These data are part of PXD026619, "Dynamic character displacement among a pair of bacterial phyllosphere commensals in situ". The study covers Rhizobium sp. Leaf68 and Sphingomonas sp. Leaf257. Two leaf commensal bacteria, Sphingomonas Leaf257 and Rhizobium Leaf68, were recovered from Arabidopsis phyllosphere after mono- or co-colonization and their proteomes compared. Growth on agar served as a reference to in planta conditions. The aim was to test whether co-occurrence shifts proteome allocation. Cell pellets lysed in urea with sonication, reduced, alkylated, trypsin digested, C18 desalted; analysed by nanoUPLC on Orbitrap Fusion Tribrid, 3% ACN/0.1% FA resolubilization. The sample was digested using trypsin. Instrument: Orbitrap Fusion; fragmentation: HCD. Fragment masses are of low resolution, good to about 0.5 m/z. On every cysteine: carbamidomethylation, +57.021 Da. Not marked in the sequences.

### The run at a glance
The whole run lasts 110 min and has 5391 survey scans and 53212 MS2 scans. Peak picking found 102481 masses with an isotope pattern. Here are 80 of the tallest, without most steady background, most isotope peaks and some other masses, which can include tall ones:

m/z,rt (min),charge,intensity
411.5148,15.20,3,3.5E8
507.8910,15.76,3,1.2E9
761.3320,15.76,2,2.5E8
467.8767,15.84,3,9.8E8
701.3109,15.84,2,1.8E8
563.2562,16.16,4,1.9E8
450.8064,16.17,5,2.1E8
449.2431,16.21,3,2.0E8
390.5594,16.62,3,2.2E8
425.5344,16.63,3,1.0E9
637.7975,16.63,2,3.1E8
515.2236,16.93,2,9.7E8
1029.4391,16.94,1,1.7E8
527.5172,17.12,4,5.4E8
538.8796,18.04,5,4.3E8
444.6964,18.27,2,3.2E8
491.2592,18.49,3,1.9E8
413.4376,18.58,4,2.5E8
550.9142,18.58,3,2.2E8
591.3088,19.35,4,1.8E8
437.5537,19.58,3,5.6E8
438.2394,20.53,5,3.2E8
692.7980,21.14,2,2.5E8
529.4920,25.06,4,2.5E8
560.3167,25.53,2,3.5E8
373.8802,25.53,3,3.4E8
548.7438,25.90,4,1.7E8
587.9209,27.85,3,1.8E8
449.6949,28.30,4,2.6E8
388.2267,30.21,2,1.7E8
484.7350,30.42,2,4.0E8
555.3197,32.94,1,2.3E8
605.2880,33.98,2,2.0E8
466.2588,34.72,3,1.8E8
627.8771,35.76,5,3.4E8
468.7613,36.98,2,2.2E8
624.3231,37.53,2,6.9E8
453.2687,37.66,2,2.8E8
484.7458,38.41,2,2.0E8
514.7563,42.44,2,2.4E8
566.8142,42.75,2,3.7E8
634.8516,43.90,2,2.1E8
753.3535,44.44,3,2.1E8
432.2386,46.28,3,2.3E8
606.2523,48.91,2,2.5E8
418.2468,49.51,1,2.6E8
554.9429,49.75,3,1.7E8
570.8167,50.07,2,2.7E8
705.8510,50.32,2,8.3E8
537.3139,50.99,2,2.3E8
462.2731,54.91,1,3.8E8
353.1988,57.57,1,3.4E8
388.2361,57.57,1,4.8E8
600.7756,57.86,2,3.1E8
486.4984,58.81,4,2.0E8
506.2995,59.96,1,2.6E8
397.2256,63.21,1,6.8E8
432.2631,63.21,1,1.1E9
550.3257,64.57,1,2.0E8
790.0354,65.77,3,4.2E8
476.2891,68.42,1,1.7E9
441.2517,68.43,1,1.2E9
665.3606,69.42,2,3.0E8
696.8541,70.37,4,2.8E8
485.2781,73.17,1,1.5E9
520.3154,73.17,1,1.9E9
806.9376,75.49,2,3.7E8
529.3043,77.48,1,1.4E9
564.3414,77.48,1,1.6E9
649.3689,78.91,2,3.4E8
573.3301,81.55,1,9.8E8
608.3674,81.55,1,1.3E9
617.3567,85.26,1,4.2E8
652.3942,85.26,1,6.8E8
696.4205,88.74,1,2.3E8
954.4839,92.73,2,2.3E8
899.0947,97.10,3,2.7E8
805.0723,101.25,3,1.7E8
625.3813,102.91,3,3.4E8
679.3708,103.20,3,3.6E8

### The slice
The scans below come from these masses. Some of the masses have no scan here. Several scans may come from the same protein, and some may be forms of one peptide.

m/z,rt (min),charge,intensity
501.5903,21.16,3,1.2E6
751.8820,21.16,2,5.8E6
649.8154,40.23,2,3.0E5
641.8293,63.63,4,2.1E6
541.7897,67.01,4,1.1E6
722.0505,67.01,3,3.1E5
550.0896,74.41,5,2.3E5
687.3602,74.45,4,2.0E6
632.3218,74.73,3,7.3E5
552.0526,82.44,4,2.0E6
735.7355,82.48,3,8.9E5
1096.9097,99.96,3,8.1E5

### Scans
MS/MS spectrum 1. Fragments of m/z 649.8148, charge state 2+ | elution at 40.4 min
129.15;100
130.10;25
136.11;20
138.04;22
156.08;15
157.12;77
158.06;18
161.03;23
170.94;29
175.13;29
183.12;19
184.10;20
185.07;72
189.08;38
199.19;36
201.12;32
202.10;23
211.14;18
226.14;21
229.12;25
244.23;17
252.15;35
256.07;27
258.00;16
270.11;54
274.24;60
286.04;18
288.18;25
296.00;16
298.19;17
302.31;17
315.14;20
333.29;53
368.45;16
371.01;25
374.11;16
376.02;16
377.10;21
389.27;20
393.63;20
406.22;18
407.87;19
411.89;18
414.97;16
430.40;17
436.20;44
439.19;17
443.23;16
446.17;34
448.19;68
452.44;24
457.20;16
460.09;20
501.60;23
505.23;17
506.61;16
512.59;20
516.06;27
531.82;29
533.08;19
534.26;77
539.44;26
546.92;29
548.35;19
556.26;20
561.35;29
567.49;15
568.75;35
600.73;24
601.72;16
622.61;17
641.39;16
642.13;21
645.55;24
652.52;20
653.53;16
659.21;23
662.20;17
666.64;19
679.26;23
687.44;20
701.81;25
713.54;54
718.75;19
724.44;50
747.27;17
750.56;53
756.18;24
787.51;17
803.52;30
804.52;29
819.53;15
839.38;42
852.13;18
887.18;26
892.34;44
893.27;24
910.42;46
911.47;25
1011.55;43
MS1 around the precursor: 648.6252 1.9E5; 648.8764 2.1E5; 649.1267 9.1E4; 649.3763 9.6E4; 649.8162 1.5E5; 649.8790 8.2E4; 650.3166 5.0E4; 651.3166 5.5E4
Assignments: [(175.13, "y1 +R"), (333.29, "y3 +GT"), (448.19, "y4 +N[+0.9840]"), (561.35, "y5 +L"), (724.44, "y6 +Y"), (839.38, "y7 +D"), (910.42, "y8 +A"), (1011.55, "y9 +T"), (189.08, "b2 +TS"), (288.18, "b3 +V"), (389.27, "b4 +T"), (157.12, "y1-H2O"), (315.14, "y3-H2O"), (270.11, "b3-H2O"), (161.03, "a2"), (136.11, "Imm-Y"), (911.47, "y8 iso1")]
Match: TSVTADYLN[+0.9840]GTR (prob. 99%)

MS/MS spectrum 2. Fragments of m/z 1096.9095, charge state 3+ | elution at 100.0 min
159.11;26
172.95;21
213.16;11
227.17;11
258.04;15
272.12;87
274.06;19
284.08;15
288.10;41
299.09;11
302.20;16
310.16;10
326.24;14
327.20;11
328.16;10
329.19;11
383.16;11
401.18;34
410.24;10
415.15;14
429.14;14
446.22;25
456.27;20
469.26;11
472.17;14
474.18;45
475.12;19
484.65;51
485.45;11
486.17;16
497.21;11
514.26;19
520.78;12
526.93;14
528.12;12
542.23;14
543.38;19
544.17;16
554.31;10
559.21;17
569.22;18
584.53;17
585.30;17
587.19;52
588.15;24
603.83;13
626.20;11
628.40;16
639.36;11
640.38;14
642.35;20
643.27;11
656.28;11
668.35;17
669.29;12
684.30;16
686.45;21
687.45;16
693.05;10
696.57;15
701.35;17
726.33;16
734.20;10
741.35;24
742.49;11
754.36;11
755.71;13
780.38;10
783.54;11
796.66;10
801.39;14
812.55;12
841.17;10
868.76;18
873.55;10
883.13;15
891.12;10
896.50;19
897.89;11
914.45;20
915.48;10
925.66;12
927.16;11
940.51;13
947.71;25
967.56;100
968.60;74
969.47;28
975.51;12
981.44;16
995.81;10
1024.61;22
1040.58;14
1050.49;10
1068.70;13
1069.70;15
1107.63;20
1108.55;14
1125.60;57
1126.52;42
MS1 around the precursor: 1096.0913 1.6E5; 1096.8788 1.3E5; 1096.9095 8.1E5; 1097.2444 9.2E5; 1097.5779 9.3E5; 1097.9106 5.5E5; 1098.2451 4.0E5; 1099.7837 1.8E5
Assignments: [(272.12, "y2 +PR"), (401.18, "y3 +E"), (472.17, "y4 +A"), (543.38, "y5 +A"), (642.35, "y6 +V"), (967.56, "y9 +PEV"), (1125.60, "y11 +GT"), (288.10, "b3 +TAD"), (474.18, "b4 +W"), (587.19, "b5 +I"), (801.39, "b7 +VD"), (914.45, "b8 +L"), (383.16, "y3-H2O"), (569.22, "b5-H2O"), (668.35, "b6-H2O"), (1050.49, "b10-H2O or y10-H2O"), (159.11, "Imm-W"), (475.12, "b4 iso1"), (588.15, "b5 iso1"), (915.48, "b8 iso1"), (968.60, "y9 iso1"), (1126.52, "y11 iso1")]
Match: TADWIVDLGPEGGVKGGEIVAVGTPEVVAAEPR (prob. 99%)

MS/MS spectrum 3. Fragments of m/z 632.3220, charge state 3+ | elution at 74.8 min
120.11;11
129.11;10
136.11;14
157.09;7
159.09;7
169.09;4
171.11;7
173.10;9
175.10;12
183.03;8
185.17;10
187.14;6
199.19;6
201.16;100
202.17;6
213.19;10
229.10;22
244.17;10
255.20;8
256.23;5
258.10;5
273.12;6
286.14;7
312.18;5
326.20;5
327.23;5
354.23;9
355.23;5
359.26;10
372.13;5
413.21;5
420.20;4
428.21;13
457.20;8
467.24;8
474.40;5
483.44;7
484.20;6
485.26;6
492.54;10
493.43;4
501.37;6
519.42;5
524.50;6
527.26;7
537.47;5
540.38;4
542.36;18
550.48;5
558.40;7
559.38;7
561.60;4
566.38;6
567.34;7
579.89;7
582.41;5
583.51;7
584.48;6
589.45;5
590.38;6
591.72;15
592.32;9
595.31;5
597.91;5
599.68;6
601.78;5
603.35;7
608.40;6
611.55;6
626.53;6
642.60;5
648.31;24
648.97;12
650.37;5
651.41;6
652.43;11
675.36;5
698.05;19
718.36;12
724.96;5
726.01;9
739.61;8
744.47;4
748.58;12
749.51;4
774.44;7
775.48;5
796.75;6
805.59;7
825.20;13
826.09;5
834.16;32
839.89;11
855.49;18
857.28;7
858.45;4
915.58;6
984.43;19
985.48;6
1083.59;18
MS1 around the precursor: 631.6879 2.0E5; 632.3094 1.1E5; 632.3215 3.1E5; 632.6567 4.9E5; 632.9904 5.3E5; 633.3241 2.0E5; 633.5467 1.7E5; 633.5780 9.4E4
Assignments: [(175.10, "y1 +R"), (359.26, "y3 +AI"), (603.35, "y5 +ED"), (718.36, "y6 +D"), (855.49, "y7 +H"), (428.21, "y7++"), (984.43, "y8 +E"), (492.54, "y8++"), (1083.59, "y9 +V"), (542.36, "y9++"), (591.72, "y10++ +V"), (648.31, "y11++ +L"), (698.05, "y12++ +V"), (748.58, "y13++ +T"), (834.16, "y15++ +GN"), (229.10, "b2 +DL"), (286.14, "b3 +G"), (501.37, "b5 +NT"), (157.09, "y1-H2O"), (201.16, "a2"), (985.48, "y8 iso1")]
Match: DLGNTVLVVEHDEDAIR (prob. 50%) or DLGNTVIVVEHDEDAIR (prob. 50%)
Mass alone cannot separate the I and L versions.

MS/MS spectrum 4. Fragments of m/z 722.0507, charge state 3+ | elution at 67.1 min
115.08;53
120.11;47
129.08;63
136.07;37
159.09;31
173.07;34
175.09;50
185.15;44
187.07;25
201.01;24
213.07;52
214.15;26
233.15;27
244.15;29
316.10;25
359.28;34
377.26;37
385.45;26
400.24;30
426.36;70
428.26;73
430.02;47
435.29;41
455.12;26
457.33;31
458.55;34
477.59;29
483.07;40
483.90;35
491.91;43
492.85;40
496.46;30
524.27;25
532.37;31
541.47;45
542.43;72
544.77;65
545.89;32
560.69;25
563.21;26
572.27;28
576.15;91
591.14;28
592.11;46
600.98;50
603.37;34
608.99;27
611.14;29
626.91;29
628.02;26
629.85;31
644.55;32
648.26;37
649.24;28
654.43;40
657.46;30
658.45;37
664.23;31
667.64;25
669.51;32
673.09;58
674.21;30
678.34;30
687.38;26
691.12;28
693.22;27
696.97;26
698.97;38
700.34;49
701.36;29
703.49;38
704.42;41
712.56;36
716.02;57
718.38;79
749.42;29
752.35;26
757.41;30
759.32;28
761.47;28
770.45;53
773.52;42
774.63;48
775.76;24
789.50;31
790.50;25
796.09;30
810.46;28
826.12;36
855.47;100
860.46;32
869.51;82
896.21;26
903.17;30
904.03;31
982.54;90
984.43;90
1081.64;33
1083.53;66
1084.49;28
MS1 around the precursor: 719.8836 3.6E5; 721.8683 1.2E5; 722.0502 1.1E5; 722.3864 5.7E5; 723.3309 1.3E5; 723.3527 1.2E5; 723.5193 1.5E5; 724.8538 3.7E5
Assignments: [(175.09, "y1 +R"), (359.28, "y3 +AI"), (603.37, "y5 +ED"), (718.38, "y6 +D"), (855.47, "y7 +H"), (984.43, "y8 +E"), (1083.53, "y9 +V"), (542.43, "y9++"), (592.11, "y10++ +V"), (648.26, "y11++ +L"), (770.45, "b7"), (869.51, "b8 +V"), (435.29, "b8++"), (982.54, "b9 +L"), (491.91, "b9++"), (1081.64, "b10 +V"), (541.47, "b10++"), (591.14, "b11++ +V"), (752.35, "b7-H2O"), (716.02, "precursor-H2O+++"), (1084.49, "y9 iso1")]
Match: LRDLGNTVLVVEHDEDAIR (prob. 50%) or LRDLGNTVIVVEHDEDAIR (prob. 50%)
Mass alone cannot separate the I and L versions.

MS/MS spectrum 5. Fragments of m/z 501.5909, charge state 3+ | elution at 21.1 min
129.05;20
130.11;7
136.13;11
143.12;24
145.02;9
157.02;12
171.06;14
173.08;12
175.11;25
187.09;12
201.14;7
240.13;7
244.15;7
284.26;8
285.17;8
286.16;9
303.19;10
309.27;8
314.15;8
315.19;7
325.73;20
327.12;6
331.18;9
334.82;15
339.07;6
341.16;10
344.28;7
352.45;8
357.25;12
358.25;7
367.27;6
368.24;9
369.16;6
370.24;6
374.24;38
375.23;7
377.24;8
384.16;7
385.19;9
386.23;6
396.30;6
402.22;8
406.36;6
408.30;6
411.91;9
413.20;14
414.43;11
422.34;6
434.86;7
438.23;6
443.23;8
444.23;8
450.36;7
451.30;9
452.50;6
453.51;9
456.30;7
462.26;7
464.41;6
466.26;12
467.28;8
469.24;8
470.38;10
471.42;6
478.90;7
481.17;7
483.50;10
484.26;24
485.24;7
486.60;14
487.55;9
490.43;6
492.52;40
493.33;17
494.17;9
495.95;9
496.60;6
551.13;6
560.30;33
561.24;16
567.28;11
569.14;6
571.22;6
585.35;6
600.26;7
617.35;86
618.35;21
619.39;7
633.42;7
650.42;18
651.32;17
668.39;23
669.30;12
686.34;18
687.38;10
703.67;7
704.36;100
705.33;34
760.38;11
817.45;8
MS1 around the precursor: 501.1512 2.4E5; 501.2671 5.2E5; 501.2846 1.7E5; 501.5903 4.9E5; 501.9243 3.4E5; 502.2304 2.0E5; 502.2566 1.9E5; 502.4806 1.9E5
Assignments: [(175.11, "y1 +R"), (303.19, "y2 +Q"), (374.24, "y3 +A"), (560.30, "y5 +GE"), (617.35, "y6 +G"), (309.27, "y6++"), (704.36, "y7 +S"), (817.45, "y8 +L"), (413.20, "b4"), (484.26, "b5 +A"), (585.35, "b6 +T"), (686.34, "b7 +T"), (286.16, "y2-NH3"), (466.26, "b5-H2O"), (567.28, "b6-H2O"), (668.39, "b7-H2O"), (385.19, "a4"), (157.02, "b2 or y1-H2O"), (375.23, "y3 iso1"), (561.24, "y5 iso1"), (618.35, "y6 iso1"), (669.30, "b7-H2O iso1"), (687.38, "b7 iso1"), (705.33, "y7 iso1")]
Match: VGQQATTLSGGEAQR (prob. 99%)

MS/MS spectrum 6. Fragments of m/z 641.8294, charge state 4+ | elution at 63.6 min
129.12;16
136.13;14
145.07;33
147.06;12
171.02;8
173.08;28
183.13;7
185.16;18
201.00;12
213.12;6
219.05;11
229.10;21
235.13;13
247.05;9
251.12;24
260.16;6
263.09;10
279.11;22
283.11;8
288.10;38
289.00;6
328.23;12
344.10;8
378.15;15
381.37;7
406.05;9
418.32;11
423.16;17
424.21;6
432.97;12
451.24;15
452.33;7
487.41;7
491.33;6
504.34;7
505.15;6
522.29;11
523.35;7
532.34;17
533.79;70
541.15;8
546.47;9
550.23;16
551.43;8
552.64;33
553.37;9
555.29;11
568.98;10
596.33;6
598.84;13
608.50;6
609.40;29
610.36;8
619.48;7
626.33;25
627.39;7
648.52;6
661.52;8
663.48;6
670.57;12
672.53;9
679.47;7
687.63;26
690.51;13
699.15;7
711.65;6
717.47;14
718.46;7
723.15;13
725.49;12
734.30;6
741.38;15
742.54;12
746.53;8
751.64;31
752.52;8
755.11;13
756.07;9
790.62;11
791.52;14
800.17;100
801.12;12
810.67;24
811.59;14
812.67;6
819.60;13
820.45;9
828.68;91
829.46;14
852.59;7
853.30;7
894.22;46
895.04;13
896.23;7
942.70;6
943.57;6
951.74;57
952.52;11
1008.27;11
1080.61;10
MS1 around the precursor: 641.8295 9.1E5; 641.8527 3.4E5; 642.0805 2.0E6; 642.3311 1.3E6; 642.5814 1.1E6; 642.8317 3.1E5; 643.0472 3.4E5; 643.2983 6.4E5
Assignments: [(147.06, "y1 +K"), (418.32, "y4 +GTL"), (555.29, "y5 +H"), (626.33, "y6 +A"), (725.49, "y7 +V"), (1080.61, "y11"), (687.63, "y14++ +GVH"), (723.15, "y15++ +A"), (751.64, "y16++ +G"), (533.79, "y17+++ +P"), (828.68, "y18++ +G"), (552.64, "y18+++"), (894.22, "y19++ +M"), (951.74, "y20++ +D"), (1008.27, "y21++ +I"), (173.08, "b2 +TA"), (288.10, "b3 +D"), (451.24, "b4 +Y"), (550.23, "b5 +V"), (129.12, "y1-H2O"), (145.07, "a2"), (423.16, "a4"), (522.29, "a5"), (609.40, "y12++ or y6-NH3"), (800.17, "y17++ or b17++"), (136.13, "Imm-Y"), (627.39, "y6 iso1")]
Match: TADYVIDMGPGAGVHGGQIVAHGTLK (prob. 99%)

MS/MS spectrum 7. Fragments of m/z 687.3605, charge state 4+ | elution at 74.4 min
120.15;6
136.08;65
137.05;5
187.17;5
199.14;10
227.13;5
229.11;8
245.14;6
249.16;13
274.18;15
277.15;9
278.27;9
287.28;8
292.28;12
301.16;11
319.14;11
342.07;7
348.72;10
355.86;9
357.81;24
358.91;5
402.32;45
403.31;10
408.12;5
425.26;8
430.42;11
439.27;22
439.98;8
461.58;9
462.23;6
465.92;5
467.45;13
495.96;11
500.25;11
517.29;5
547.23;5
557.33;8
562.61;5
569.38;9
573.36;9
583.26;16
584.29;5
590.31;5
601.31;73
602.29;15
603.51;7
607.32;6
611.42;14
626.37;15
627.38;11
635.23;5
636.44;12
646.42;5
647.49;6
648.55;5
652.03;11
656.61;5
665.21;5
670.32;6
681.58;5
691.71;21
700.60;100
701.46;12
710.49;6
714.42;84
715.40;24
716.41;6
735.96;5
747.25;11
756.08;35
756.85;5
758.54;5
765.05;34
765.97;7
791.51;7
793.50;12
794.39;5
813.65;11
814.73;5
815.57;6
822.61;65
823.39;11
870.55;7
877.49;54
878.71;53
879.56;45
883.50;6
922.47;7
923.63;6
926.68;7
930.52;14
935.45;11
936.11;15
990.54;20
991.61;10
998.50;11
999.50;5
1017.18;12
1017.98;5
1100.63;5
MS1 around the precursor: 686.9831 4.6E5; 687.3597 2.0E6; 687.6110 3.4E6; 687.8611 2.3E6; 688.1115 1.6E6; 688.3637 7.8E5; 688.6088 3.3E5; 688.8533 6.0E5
Assignments: [(402.32, "y3 +VRK"), (517.29, "y4 +D"), (646.42, "y5 +E"), (793.50, "y6 +F"), (930.52, "y7 +H"), (465.92, "y7++"), (1100.63, "y9 +GL"), (700.60, "y12++ +PTT"), (467.45, "y12+++"), (765.05, "y13++ +E"), (822.61, "y14++ +D"), (935.45, "y16++ +IL"), (1017.18, "y17++ +Y"), (500.25, "b5"), (601.31, "b6 +T"), (714.42, "b7 +L"), (357.81, "b7++"), (877.49, "b8 +Y"), (439.27, "b8++"), (990.54, "b9 +I"), (495.96, "b9++"), (756.08, "y13-H2O++"), (583.26, "b6-H2O"), (573.36, "a6"), (301.16, "b6++ or a3"), (652.03, "y11++ or b18+++"), (120.15, "Imm-F"), (136.08, "Imm-Y"), (403.31, "y3 iso1"), (602.29, "b6 iso1"), (715.40, "b7 iso1"), (794.39, "y6 iso1"), (991.61, "b9 iso1")]
Match: RATGNTLYILDEPTTGLHFEDVRK (prob. 99%)

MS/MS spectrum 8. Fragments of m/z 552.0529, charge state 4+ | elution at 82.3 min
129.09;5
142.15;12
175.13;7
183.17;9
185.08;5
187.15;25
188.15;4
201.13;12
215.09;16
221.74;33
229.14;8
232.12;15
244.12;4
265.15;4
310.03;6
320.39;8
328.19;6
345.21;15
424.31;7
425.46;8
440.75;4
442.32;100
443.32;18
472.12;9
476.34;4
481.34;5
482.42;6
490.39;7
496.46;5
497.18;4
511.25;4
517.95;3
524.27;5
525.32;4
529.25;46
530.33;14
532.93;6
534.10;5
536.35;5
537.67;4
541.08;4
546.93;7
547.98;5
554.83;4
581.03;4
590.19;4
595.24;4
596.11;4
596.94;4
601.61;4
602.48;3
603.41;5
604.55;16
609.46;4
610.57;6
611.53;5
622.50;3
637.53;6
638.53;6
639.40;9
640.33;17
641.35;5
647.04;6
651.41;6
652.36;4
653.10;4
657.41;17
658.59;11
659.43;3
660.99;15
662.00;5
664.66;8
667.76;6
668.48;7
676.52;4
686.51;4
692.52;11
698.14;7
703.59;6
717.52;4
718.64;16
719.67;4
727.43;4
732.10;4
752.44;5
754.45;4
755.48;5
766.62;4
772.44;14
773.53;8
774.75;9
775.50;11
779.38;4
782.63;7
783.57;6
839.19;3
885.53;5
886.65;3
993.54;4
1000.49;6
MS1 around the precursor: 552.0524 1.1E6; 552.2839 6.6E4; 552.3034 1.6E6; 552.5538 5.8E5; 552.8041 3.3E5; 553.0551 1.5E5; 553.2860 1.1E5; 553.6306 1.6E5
Assignments: [(175.13, "y1 +R"), (232.12, "y2 +G"), (345.21, "y3 +I"), (442.32, "y4 +P"), (221.74, "y4++"), (529.25, "y5 +S"), (657.41, "y6 +Q"), (772.44, "y7 +D"), (885.53, "y8 +I"), (1000.49, "y9 +D"), (664.66, "y18+++"), (215.09, "b2 +IT"), (993.54, "b9"), (660.99, "b12++ +VID"), (774.75, "b14++ +ID"), (328.19, "y3-NH3"), (640.33, "y6-NH3"), (187.15, "a2"), (244.12, "a3"), (639.40, "y6-H2O or y17-H2O+++"), (443.32, "y4 iso1"), (530.33, "y5 iso1"), (641.35, "y6-NH3 iso1"), (773.53, "y7 iso1")]
Match: ITGLDHLDKVIDIDQSPIGR (prob. 99%)

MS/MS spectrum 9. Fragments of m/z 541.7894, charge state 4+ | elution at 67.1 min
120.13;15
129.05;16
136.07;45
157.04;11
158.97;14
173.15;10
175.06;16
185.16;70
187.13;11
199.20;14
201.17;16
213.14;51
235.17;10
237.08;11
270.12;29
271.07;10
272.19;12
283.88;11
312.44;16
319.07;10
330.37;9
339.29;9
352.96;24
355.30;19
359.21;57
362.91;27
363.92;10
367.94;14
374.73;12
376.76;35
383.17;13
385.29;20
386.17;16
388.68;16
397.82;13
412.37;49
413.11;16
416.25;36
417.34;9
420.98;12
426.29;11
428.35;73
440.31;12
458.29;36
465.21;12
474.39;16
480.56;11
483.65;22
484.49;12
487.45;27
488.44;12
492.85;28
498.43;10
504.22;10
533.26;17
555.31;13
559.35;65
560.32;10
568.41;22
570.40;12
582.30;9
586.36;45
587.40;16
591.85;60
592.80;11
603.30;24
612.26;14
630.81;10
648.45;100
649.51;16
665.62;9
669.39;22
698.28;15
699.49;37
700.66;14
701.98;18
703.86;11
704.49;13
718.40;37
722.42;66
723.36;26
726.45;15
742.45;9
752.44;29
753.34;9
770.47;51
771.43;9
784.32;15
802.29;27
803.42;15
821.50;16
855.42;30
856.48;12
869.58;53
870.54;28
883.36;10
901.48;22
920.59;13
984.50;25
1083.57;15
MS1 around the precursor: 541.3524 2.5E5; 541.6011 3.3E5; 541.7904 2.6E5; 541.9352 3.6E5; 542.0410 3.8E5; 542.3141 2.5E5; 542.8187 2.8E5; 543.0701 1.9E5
Assignments: [(175.06, "y1 +R"), (359.21, "y3 +AI"), (474.39, "y4 +D"), (603.30, "y5 +E"), (718.40, "y6 +D"), (855.42, "y7 +H"), (428.35, "y7++"), (984.50, "y8 +E"), (1083.57, "y9 +V"), (591.85, "y10++ +V"), (648.45, "y11++ +L"), (385.29, "b3 +LRD"), (498.43, "b4 +L"), (555.31, "b5 +G"), (669.39, "b6 +N"), (770.47, "b7 +T"), (869.58, "b8 +V"), (586.36, "y5-NH3"), (752.44, "b7-H2O"), (742.45, "a7"), (587.40, "y5-NH3 iso1"), (753.34, "b7-H2O iso1"), (771.43, "b7 iso1"), (856.48, "y7 iso1"), (870.54, "b8 iso1")]
Match: LRDLGNTVLVVEHDEDAIR (prob. 50%) or LRDLGNTVIVVEHDEDAIR (prob. 50%)
Mass alone cannot separate the I and L versions.

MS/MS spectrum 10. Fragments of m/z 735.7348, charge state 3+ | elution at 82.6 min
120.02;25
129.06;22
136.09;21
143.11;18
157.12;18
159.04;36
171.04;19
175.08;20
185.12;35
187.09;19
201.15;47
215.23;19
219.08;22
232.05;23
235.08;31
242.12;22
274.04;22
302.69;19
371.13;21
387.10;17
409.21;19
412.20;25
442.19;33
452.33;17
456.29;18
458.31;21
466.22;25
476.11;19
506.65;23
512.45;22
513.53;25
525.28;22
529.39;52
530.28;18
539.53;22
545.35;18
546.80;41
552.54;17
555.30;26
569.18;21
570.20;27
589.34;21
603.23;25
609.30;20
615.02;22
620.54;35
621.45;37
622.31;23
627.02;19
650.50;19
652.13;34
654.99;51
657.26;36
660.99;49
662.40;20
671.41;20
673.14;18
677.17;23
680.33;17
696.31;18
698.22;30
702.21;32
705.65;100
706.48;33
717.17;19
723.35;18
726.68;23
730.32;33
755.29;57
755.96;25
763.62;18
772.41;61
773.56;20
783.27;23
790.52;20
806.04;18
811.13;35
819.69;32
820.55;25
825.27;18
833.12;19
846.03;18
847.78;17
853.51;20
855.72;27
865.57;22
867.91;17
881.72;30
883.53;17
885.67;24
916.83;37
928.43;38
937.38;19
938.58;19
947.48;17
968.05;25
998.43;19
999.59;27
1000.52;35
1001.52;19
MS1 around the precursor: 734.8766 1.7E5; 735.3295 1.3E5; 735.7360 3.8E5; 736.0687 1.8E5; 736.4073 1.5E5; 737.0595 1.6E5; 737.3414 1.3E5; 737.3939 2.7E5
The same neutral mass as scan 8, at another charge and at about the same time. Recurring here: scan 8's y1, y2, y4, y5, y6, y7, y8 and y9.
Assignments: [(175.08, "y1 +R"), (232.05, "y2 +G"), (442.19, "y4 +PI"), (529.39, "y5 +S"), (657.26, "y6 +Q"), (772.41, "y7 +D"), (885.67, "y8 +I"), (1000.52, "y9 +D"), (853.51, "y15++"), (698.22, "y19+++"), (215.23, "b2 +IT"), (865.57, "b8"), (546.80, "b10++ +KV"), (660.99, "b12++ +ID"), (157.12, "y1-H2O"), (187.09, "a2"), (530.28, "y5 iso1"), (773.56, "y7 iso1"), (1001.52, "y9 iso1")]
Match: ITGLDHLDKVIDIDQSPIGR (prob. 99%)

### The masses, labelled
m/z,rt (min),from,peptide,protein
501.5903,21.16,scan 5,VGQQATTLSGGEAQR,uvrA
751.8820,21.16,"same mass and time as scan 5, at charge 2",VGQQATTLSGGEAQR,uvrA
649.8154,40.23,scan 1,TSVTADYLN[+0.9840]GTR,uvrA
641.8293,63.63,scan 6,TADYVIDMGPGAGVHGGQIVAHGTLK,uvrA
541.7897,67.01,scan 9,LRDLGNTVLVVEHDEDAIR (I or L uncertain),uvrA
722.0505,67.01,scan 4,LRDLGNTVLVVEHDEDAIR (I or L uncertain),uvrA
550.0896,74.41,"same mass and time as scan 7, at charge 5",RATGNTLYILDEPTTGLHFEDVRK,uvrA
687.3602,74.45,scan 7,RATGNTLYILDEPTTGLHFEDVRK,uvrA
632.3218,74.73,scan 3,DLGNTVLVVEHDEDAIR (I or L uncertain),uvrA
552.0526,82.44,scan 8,ITGLDHLDKVIDIDQSPIGR,uvrA
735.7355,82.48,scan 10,ITGLDHLDKVIDIDQSPIGR,uvrA
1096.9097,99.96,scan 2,TADWIVDLGPEGGVKGGEIVAVGTPEVVAAEPR,uvrA

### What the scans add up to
- Scans 1, 2, 3, 4, 5, 6, 7, 8, 9 and 10: 8 peptides of UvrABC system protein A (uvrA, A0ABU5LVC9, Sphingomonas sanguinis). These scans cover residues 553-597, 604-615, 693-712, 840-854, 864-887 and 914-946 of its 966 residues.